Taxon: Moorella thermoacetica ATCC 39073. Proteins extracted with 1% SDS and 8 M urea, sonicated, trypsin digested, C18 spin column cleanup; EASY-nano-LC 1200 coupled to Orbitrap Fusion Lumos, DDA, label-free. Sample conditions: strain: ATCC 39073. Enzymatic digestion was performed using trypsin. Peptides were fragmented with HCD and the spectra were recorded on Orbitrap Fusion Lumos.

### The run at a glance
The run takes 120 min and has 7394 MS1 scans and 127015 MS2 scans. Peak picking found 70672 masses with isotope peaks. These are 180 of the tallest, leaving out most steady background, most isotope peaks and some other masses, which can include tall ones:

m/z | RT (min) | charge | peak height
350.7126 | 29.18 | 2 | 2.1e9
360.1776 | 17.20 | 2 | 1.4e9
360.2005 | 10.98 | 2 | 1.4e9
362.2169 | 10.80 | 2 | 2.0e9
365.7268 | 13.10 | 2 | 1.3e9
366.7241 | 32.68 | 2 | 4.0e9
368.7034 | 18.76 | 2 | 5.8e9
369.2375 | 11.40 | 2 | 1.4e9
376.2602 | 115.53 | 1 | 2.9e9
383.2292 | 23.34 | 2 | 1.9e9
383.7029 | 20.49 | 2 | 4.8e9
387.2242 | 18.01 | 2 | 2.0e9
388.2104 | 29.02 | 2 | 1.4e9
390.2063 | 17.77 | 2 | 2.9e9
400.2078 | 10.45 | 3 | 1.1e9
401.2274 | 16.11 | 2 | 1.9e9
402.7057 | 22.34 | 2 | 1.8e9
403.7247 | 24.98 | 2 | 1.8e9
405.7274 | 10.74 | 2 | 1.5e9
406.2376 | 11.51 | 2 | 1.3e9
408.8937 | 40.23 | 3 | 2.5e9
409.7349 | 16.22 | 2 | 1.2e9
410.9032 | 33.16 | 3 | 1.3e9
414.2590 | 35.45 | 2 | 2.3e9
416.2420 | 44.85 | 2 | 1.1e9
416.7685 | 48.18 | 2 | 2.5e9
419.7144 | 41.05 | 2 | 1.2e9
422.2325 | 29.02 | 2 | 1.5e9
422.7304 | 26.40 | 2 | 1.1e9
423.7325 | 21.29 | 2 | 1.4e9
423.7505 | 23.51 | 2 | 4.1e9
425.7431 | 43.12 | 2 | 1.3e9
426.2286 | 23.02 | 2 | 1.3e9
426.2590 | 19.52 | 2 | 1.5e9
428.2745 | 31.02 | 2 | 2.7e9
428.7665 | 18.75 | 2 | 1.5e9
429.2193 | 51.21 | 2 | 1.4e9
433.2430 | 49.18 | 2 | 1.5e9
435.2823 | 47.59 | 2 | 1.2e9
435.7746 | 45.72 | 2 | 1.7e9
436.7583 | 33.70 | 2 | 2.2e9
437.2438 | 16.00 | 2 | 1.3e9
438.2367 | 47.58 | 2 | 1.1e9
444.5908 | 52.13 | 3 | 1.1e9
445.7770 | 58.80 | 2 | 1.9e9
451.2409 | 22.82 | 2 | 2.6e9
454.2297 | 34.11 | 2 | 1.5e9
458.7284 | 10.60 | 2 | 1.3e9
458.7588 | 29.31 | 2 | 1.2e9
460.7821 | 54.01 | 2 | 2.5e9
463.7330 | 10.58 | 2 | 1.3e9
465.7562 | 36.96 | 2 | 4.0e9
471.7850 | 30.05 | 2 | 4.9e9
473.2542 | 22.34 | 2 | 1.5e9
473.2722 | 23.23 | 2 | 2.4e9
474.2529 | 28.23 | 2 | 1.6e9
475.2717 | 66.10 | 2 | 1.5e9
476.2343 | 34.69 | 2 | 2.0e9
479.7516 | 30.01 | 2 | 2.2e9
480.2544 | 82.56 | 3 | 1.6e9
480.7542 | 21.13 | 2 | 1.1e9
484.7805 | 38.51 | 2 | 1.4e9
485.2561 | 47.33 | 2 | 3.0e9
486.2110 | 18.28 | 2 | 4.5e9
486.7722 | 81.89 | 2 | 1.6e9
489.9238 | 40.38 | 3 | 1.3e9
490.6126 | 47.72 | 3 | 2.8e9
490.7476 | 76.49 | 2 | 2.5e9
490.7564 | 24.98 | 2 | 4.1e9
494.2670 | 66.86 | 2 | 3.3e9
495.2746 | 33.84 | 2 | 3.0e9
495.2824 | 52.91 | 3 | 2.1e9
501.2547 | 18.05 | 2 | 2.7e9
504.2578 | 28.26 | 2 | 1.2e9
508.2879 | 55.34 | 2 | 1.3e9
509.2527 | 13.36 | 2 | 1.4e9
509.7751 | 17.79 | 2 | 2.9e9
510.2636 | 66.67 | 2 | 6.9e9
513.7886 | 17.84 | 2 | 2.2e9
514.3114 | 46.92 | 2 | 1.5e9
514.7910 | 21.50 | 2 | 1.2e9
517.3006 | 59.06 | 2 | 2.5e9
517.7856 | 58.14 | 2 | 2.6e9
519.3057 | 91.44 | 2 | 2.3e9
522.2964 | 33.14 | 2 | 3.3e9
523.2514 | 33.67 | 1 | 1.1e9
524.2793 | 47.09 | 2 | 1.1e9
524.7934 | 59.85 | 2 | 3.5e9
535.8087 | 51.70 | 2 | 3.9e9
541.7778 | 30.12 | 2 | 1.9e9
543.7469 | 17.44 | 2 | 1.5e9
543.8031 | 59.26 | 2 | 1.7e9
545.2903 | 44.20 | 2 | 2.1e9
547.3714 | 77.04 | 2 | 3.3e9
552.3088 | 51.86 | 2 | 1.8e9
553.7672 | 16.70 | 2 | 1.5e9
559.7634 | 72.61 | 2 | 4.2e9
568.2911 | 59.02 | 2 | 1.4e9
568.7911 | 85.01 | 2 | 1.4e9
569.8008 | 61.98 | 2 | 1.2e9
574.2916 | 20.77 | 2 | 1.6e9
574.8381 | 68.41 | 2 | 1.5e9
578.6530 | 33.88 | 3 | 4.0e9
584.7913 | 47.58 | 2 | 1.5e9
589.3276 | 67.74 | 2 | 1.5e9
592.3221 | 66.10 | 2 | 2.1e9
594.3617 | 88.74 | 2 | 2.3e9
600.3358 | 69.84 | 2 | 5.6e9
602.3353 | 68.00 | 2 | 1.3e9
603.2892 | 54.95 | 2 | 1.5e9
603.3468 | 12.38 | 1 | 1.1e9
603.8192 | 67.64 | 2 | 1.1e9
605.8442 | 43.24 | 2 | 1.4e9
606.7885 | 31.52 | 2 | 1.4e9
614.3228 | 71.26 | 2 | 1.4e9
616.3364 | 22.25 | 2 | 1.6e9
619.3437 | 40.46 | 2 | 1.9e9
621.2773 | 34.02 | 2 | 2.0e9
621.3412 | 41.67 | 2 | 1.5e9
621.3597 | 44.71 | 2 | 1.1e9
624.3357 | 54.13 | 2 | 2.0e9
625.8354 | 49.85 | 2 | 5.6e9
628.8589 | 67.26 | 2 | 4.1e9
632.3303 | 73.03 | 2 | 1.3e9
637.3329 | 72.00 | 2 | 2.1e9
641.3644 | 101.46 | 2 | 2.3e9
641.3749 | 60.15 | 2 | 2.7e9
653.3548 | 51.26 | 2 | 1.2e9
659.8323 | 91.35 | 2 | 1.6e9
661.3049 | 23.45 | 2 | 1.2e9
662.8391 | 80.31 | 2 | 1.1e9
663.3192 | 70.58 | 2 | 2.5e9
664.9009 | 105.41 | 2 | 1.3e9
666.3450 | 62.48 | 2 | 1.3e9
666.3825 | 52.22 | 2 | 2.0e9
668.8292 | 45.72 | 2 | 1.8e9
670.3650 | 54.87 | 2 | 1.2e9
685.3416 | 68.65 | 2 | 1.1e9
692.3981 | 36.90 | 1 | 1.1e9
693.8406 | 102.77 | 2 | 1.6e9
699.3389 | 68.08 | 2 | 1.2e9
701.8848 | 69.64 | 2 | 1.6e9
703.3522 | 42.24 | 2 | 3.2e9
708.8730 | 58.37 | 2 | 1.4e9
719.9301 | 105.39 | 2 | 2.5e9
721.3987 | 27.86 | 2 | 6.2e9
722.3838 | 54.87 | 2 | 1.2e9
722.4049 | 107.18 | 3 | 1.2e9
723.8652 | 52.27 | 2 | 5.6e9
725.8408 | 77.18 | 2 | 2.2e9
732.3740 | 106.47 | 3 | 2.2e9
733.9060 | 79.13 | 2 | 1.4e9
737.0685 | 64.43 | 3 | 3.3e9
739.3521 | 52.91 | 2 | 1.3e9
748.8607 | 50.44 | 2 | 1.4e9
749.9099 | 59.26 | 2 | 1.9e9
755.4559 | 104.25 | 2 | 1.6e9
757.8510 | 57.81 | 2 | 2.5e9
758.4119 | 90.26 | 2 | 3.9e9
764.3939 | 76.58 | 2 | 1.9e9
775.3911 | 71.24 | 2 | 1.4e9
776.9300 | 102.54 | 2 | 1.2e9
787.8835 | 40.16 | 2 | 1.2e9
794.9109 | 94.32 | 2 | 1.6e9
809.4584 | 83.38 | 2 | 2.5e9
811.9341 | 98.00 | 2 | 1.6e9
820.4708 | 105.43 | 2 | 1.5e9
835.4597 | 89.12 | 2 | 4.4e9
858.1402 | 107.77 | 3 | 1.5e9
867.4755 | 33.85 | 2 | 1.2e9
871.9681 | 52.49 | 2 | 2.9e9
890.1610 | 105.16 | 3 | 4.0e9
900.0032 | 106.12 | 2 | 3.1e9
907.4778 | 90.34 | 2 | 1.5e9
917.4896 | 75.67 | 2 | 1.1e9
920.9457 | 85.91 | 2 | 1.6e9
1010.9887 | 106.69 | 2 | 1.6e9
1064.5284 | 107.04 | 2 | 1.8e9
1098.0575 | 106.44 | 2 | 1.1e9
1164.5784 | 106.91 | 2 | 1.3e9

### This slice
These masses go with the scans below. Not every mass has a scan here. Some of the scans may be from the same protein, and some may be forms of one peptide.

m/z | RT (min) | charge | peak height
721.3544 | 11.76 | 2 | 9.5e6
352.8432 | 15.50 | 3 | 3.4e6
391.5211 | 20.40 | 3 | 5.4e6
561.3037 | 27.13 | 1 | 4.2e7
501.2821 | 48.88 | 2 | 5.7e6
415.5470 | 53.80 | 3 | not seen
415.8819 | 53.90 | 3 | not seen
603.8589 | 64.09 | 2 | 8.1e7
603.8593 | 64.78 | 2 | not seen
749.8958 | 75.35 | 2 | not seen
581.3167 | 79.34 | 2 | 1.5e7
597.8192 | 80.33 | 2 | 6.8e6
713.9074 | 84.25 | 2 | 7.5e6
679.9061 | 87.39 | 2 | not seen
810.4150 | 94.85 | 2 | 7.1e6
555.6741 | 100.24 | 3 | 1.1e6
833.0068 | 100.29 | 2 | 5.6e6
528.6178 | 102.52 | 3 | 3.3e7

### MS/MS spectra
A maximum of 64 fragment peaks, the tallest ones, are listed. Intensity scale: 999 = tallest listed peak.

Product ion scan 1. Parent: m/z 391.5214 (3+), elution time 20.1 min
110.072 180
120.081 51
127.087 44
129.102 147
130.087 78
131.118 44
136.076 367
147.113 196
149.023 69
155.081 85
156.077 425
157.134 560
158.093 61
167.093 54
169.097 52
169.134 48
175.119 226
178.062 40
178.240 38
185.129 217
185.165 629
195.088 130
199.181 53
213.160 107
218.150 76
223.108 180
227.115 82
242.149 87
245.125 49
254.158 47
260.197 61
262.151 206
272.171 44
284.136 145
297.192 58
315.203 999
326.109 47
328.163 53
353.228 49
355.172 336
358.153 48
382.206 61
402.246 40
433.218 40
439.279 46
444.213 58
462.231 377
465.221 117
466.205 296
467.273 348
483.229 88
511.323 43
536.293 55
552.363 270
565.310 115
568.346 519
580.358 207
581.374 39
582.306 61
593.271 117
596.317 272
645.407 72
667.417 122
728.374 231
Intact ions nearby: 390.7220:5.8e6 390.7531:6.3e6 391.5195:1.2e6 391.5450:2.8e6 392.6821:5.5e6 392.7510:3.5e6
Assigned peaks: 110.072 imm. H; 136.076 imm. Y; 158.093 y(1)-17; 175.119 y(1); 223.108 a(2); 402.246 y(3); 433.218 y(6)^2+; 565.310 y(4); 728.374 y(5)
Plausible peptides:
- SYGHYYVQR 90%
From: Molybdopterin oxidoreductase (Moth_1243, Q2RJ32)
Further peaks fit a co-eluting peptide: LVGPVPAK (2+), giving 147.113 y(1); 213.160 b(2); 218.150 y(2); 315.203 y(3); 511.323 y(5); 568.346 y(6); 667.417 y(7)

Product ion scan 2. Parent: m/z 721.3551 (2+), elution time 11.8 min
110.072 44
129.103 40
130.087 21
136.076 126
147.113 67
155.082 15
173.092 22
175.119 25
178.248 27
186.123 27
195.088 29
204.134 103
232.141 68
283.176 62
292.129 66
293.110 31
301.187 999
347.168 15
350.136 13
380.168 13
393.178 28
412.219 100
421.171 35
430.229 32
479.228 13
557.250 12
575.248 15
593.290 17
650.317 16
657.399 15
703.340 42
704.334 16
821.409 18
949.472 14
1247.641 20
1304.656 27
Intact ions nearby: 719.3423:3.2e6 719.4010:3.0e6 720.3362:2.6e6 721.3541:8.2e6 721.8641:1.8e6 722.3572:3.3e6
Assigned peaks: 110.072 imm. H; 175.119 y(1); 195.088 b(2); 380.168 b(5); 821.409 y(9); 949.472 y(10); 1247.641 y(14); 1304.656 y(15)
Plausible peptides:
- HGGGALQSSGTGSAVR 90%
From: Molybdopterin oxidoreductase (Moth_1243, Q2RJ32)

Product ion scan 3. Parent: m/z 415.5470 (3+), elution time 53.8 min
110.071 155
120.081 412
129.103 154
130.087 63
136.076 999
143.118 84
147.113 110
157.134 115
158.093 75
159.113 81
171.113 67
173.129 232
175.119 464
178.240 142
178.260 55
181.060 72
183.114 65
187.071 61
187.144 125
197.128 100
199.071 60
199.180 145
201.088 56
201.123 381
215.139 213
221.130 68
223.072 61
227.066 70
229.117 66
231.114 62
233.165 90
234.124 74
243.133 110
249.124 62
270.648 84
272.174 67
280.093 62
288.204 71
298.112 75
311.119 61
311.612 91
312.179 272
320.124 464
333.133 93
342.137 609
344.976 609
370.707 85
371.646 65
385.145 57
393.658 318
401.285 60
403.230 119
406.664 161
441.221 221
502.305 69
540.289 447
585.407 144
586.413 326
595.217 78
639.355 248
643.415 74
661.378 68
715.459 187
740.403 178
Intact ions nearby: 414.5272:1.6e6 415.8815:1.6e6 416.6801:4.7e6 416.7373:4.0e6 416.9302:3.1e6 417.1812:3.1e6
Assigned peaks: 110.071 imm. H; 120.081 imm. F; 158.093 y(1)-17; 175.119 y(1); 227.066 b(2)-18; 270.648 y(4)^2+; 370.707 y(6)^2+; 441.221 y(3); 540.289 y(4); 639.355 y(5); 740.403 y(6)
Plausible peptides:
- EDLFTVVHER 98%
From: Molybdopterin oxidoreductase (Moth_1243, Q2RJ32)

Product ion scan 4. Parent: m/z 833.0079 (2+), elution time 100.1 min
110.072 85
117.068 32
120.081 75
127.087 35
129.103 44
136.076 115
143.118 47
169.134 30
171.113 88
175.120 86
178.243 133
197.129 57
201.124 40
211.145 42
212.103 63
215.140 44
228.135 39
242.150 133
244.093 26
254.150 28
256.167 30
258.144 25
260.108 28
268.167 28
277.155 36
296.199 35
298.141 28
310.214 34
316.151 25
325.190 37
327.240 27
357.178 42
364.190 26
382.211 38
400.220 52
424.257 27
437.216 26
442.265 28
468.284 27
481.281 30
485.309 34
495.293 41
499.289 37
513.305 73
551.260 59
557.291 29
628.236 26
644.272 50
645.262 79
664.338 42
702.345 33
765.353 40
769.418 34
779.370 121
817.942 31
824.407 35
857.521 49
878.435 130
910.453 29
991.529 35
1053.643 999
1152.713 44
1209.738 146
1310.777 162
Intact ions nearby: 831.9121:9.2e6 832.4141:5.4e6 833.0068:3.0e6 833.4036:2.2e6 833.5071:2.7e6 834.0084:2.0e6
Assigned peaks: 143.118 a(2); 169.134 internal-VP-28; 171.113 b(2); 175.120 y(1); 197.129 internal-VP; 215.140 internal-LT; 228.135 internal-NL; 242.150 b(3); 254.150 internal-GVP; 256.167 internal-AAL; 258.144 internal-TGV; 268.167 internal-PVA; 296.199 internal-VPV; 485.309 a(6); 495.293 b(6)-18; 513.305 b(6); 857.521 y(8); 1053.643 y(10); 1152.713 y(11); 1209.738 y(12); 1310.777 y(13)
Plausible peptides:
- VAALTGVPVATIVNLAR 99%
From: Molybdopterin oxidoreductase (Moth_1243, Q2RJ32)

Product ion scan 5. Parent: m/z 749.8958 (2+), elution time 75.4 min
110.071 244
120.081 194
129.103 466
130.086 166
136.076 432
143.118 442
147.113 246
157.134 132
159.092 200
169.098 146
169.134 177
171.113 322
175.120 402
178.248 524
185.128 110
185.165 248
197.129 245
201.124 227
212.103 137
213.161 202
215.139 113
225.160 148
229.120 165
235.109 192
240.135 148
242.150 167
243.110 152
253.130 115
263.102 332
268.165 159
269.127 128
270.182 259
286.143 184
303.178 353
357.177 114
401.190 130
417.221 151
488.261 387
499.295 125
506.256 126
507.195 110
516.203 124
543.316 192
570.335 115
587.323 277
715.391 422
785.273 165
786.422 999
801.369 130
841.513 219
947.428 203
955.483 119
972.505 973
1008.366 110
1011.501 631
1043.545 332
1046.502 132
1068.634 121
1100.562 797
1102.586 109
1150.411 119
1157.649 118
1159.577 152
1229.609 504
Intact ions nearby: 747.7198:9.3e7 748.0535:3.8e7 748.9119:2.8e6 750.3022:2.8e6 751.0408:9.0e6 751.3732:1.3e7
Assigned peaks: 143.118 a(2); 159.092 imm. W; 171.113 b(2); 175.120 y(1); 185.165 internal-LV-28; 201.124 internal-VE-28; 213.161 internal-LV; 229.120 internal-VE; 243.110 internal-NQ; 270.182 b(3); 286.143 internal-VEG; 303.178 y(2); 357.177 internal-VEGA; 417.221 y(3); 488.261 y(4); 587.323 y(5); 715.391 y(6); 786.422 y(7); 955.483 y(8)-17; 972.505 y(8); 1043.545 y(9); 1100.562 y(10); 1229.609 y(11)
Plausible peptides:
- GLVEGAWAQVANQR 99%
From: Molybdopterin oxidoreductase (Moth_1243, Q2RJ32)

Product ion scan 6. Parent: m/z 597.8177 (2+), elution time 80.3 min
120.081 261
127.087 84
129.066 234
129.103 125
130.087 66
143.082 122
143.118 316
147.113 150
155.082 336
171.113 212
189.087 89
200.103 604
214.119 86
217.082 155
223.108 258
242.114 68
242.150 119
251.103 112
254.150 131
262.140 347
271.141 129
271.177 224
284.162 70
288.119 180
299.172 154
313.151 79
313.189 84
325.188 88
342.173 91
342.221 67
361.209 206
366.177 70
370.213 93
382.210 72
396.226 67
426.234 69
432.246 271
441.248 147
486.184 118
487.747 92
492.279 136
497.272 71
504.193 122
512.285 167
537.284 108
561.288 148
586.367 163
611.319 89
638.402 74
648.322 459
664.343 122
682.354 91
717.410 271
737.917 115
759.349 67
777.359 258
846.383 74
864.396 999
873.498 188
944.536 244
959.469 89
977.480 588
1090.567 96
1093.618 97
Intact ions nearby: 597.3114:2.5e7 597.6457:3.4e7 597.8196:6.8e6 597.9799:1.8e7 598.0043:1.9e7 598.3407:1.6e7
Assigned peaks: 223.108 a(2); 251.103 b(2); 586.367 y(5); 717.410 y(6); 873.498 y(8); 944.536 y(9); 1090.567 y(10)-17
Plausible peptides:
- SYAGVMGLLQR 70%
- anything else 30%
From: Molybdopterin oxidoreductase (Moth_1243, Q2RJ32), if the peptide is right

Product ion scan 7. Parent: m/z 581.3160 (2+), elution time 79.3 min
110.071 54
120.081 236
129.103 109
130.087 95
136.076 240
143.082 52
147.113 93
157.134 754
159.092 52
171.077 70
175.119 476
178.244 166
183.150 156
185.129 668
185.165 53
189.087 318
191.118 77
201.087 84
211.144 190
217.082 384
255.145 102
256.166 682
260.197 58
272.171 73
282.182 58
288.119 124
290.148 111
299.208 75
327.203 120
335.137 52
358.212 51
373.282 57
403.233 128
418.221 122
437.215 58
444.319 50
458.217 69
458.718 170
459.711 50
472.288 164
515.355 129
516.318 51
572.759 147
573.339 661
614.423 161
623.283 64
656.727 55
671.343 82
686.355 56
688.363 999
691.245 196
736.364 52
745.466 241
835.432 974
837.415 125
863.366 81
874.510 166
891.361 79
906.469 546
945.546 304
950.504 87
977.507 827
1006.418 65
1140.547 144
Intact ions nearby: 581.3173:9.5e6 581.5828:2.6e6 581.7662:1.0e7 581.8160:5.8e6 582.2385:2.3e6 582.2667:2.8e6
Assigned peaks: 129.103 y(1)-18; 130.087 y(1)-17; 147.113 y(1); 189.087 a(2); 217.082 b(2); 260.197 y(2); 288.119 b(3); 373.282 y(3); 444.319 y(4); 515.355 y(5); 614.423 y(6); 745.466 y(7); 874.510 y(8); 945.546 y(9)
Plausible peptides:
- SEAEMVAALIK 99%
From: Molybdopterin oxidoreductase (Moth_1243, Q2RJ32)

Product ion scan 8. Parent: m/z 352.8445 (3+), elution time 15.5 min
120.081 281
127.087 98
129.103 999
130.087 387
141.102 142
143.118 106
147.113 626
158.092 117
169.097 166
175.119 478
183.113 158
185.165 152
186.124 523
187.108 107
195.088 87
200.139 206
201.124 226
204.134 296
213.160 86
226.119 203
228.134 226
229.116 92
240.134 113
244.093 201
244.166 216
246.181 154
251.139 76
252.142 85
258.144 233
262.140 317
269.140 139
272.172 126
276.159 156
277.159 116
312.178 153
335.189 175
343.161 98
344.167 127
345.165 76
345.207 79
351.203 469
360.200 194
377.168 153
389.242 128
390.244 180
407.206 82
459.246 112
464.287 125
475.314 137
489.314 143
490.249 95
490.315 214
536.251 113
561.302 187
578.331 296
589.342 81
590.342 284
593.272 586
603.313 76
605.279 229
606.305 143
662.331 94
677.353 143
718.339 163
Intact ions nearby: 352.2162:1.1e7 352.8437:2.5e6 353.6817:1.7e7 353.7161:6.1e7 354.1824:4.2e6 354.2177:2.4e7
Assigned peaks: 120.081 imm. F; 158.092 a(2); 175.119 y(1); 312.178 y(2); 459.246 y(3); 677.353 y(5)
Plausible peptides:
- NAGHAFFHR 75%
- anything else 25%
From: Molybdopterin oxidoreductase (Moth_1243, Q2RJ32), if the peptide is right

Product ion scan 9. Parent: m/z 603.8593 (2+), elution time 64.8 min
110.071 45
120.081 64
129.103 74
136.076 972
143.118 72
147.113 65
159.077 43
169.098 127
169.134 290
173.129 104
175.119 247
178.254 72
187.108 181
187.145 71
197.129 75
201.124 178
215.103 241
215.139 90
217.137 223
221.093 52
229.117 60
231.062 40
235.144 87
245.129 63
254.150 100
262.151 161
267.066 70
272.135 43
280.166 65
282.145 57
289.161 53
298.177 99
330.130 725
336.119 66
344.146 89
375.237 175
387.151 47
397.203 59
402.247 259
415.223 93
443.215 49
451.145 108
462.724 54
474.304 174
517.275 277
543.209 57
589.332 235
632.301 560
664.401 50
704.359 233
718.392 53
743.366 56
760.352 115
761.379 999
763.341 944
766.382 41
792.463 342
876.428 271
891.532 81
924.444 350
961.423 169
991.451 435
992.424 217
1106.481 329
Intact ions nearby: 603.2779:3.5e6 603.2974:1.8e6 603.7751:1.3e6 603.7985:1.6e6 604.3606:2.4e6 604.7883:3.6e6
Assigned peaks: 129.103 y(1)-18; 136.076 imm. Y; 147.113 y(1); 187.145 a(2); 197.129 b(2)-18; 215.139 b(2); 298.177 b(3)-18; 664.401 y(6); 792.463 y(8); 891.532 y(9)
Plausible peptides:
- LTTVGAAVAYIK 90%
From: Acyl carrier protein (acpP, Q2RJX4)
Further peaks fit a co-eluting peptide: VDDLMDDLNR (2+), giving 175.119 y(1); 215.103 b(2); 289.161 y(2); 330.130 b(3); 402.247 y(3); 443.215 b(4); 517.275 y(4); 632.301 y(5); 763.341 y(6); 876.428 y(7); 991.451 y(8); 1106.481 y(9)

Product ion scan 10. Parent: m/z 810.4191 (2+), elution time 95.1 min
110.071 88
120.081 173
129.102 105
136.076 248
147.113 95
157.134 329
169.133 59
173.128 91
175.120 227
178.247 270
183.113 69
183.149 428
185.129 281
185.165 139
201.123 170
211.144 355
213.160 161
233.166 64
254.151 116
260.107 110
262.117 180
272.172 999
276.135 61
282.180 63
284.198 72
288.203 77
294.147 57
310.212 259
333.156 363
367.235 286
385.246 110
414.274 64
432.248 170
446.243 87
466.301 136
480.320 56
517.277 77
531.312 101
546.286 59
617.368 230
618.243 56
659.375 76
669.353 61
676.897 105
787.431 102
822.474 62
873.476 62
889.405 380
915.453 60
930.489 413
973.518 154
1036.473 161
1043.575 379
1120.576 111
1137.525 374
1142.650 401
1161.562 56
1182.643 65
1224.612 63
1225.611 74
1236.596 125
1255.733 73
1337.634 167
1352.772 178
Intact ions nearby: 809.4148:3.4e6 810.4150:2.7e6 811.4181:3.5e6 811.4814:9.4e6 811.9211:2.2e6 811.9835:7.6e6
Assigned peaks: 120.081 imm. F; 157.134 a(2); 175.120 y(1); 185.129 b(2); 288.203 y(2); 546.286 y(4); 659.375 y(5); 787.431 y(6); 973.518 y(7); 1120.576 y(8)
Plausible peptides:
- ALNSNFWQLEELR 90%
From: Molybdopterin oxidoreductase (Moth_1243, Q2RJ32)

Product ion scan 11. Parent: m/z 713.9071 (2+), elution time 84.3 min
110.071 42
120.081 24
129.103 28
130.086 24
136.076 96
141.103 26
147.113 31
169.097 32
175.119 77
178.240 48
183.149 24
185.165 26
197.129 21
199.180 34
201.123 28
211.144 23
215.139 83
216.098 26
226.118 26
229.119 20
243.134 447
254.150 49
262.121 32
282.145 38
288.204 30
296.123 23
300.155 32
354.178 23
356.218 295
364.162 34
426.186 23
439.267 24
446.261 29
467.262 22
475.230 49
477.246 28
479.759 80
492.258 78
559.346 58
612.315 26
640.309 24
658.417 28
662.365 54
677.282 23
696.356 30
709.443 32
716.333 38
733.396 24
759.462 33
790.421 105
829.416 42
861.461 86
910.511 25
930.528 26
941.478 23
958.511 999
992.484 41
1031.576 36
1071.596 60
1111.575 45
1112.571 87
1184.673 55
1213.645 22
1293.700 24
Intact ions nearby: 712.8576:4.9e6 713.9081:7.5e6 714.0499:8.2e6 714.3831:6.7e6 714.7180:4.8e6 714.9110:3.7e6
Assigned peaks: 136.076 imm. Y; 141.103 internal-PA-28; 169.097 internal-PA; 175.119 y(1); 183.149 internal-LP-28; 211.144 internal-LP; 215.139 a(2); 226.118 internal-PAG; 243.134 b(2); 354.178 internal-PAGAG; 356.218 b(3); 467.262 internal-PAGAGL; 475.230 y(4)-17; 479.759 y(10)^2+; 492.258 y(4); 662.365 y(6); 733.396 y(7); 790.421 y(8); 861.461 y(9); 941.478 y(10)-17; 958.511 y(10); 1071.596 y(11); 1184.673 y(12)
Plausible peptides:
- IELLPAGAGLPGYR 99%
From: Molybdopterin oxidoreductase (Moth_1243, Q2RJ32)

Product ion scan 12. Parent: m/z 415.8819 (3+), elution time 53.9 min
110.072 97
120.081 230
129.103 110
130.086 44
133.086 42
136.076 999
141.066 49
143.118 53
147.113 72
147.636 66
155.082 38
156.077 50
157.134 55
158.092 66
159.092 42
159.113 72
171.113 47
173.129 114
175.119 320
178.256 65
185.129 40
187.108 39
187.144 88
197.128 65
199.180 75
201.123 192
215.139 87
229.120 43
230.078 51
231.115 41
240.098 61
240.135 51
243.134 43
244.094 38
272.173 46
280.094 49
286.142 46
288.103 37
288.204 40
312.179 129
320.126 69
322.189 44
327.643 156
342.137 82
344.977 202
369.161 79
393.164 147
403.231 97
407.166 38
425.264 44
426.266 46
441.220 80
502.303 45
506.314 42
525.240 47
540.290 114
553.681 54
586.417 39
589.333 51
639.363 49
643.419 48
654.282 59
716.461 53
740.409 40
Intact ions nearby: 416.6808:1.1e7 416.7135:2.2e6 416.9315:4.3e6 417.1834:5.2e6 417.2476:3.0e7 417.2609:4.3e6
Assigned peaks: 110.072 imm. H; 120.081 imm. F; 158.092 y(1)-17; 175.119 y(1); 441.220 y(3); 540.290 y(4); 639.363 y(5); 740.409 y(6)
Plausible peptides:
- EDLFTVVHER via the M+1 peak 70%
- anything else 30%
From: Molybdopterin oxidoreductase (Moth_1243, Q2RJ32), if the peptide is right

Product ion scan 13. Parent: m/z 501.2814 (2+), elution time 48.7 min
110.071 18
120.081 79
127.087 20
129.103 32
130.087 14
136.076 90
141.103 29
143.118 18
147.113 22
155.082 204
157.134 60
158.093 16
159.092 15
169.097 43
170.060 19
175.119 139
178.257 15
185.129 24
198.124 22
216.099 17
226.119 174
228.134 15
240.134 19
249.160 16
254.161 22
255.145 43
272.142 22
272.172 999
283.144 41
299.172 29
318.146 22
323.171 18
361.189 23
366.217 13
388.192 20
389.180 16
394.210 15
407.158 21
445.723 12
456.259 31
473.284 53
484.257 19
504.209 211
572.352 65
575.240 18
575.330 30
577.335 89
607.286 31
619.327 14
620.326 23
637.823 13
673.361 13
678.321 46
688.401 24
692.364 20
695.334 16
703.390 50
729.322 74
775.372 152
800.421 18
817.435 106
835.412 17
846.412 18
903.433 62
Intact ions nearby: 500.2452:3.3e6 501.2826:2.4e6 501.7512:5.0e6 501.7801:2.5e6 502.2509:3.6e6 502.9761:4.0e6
Assigned peaks: 157.134 a(2); 158.093 y(1)-17; 175.119 y(1); 185.129 b(2); 299.172 b(3); 456.259 y(4)-17; 473.284 y(4); 572.352 y(5); 703.390 y(6); 817.435 y(7)
Plausible peptides:
- ALNMVQLGR 99%
From: Molybdopterin oxidoreductase (Moth_1243, Q2RJ32)

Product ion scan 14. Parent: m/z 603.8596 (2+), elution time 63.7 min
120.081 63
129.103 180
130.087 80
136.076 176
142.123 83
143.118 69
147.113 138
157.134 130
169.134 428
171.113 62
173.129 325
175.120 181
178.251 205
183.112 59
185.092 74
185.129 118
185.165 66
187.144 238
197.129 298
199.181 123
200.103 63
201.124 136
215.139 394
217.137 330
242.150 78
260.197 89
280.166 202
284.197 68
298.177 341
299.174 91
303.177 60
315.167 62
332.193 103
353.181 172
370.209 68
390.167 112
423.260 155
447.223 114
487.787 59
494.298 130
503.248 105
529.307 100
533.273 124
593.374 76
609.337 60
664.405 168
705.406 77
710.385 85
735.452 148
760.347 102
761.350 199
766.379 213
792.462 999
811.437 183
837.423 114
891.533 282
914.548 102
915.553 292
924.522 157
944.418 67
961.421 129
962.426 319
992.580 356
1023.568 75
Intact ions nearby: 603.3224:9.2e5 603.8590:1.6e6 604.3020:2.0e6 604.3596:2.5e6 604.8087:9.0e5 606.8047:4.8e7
The same precursor as scan 9. Shared peaks include scan 9's b(2), y(1), y(6), y(8) and y(9).
Assigned peaks: 129.103 y(1)-18; 130.087 y(1)-17; 136.076 imm. Y; 147.113 y(1); 187.144 a(2); 197.129 b(2)-18; 200.103 internal-GAA; 215.139 b(2); 242.150 internal-AAV; 260.197 y(2); 298.177 b(3)-18; 299.174 internal-VGAA; 423.260 y(3); 487.787 y(10)-18^2+; 494.298 y(4); 664.405 y(6); 792.462 y(8); 891.533 y(9); 992.580 y(10)
Plausible peptides:
- LTTVGAAVAYIK 99%
From: Acyl carrier protein (acpP, Q2RJX4)
Further peaks fit a co-eluting peptide: AIVLTTGTYLR (2+), giving 175.120 y(1); 185.129 b(2); 284.197 b(3); 609.337 y(5); 710.385 y(6); 811.437 y(7); 924.522 y(8)

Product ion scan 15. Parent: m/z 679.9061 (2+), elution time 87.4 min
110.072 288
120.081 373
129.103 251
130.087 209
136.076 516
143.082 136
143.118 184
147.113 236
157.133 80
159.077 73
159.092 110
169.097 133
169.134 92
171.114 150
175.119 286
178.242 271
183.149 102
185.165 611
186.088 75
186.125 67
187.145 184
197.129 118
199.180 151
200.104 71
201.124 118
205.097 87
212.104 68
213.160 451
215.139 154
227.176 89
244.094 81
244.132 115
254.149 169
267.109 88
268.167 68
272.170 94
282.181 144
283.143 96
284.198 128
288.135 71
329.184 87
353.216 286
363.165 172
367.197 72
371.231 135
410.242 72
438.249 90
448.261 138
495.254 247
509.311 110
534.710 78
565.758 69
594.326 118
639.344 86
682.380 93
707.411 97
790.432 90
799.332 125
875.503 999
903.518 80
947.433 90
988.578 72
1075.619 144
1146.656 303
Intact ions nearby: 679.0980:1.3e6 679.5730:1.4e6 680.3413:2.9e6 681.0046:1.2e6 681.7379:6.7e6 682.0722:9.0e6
Assigned peaks: 129.103 y(1)-18; 130.087 y(1)-17; 136.076 imm. Y; 147.113 y(1); 159.077 internal-AS; 169.097 internal-PA; 185.165 a(2); 186.125 y(2)-18; 201.124 internal-SL; 213.160 b(2); 282.181 internal-LPA; 284.198 b(3); 353.216 b(4)-18; 367.197 y(3); 371.231 b(4); 438.249 y(9)^2+; 495.254 y(5); 509.311 internal-PALVGA; 594.326 y(6); 707.411 y(7); 875.503 y(9); 988.578 y(10); 1075.619 y(11); 1146.656 y(12)
Plausible peptides:
- VIASLPALVGAYGK 99%
From: Molybdopterin oxidoreductase (Moth_1243, Q2RJ32)

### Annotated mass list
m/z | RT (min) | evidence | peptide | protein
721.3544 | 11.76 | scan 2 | HGGGALQSSGTGSAVR | Molybdopterin oxidoreductase (Q2RJ32)
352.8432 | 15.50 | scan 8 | NAGHAFFHR (uncertain) | Molybdopterin oxidoreductase (Q2RJ32), if the peptide is right
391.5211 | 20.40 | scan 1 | SYGHYYVQR | Molybdopterin oxidoreductase (Q2RJ32)
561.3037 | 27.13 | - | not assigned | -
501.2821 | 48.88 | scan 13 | ALNMVQLGR | Molybdopterin oxidoreductase (Q2RJ32)
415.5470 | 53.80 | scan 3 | EDLFTVVHER | Molybdopterin oxidoreductase (Q2RJ32)
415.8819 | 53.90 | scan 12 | EDLFTVVHER via the M+1 peak (uncertain) | Molybdopterin oxidoreductase (Q2RJ32), if the peptide is right
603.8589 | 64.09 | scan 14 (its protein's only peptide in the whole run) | LTTVGAAVAYIK | acpP (rests on one peptide)
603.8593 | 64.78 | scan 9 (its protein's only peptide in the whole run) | LTTVGAAVAYIK | acpP (rests on one peptide)
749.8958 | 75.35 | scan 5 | GLVEGAWAQVANQR | Molybdopterin oxidoreductase (Q2RJ32)
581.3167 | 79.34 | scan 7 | SEAEMVAALIK | Molybdopterin oxidoreductase (Q2RJ32)
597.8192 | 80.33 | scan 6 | SYAGVMGLLQR (uncertain) | Molybdopterin oxidoreductase (Q2RJ32), if the peptide is right
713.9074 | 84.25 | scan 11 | IELLPAGAGLPGYR | Molybdopterin oxidoreductase (Q2RJ32)
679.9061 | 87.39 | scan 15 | VIASLPALVGAYGK | Molybdopterin oxidoreductase (Q2RJ32)
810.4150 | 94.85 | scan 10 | ALNSNFWQLEELR | Molybdopterin oxidoreductase (Q2RJ32)
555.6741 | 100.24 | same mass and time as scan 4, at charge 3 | VAALTGVPVATIVNLAR | Molybdopterin oxidoreductase (Q2RJ32)
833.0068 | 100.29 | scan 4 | VAALTGVPVATIVNLAR | Molybdopterin oxidoreductase (Q2RJ32)
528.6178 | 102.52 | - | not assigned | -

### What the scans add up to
- Scans 1, 2, 3, 4, 5, 7, 10, 11, 13 and 15: 10 peptides of Molybdopterin oxidoreductase (Moth_1243, Q2RJ32). These scans cover residues 264-280, 308-337, 353-361, 398-407, 434-442, 477-487, 520-533, 556-568 and 587-600 of its 662 residues. Scans 6, 8 and 12 may belong here too.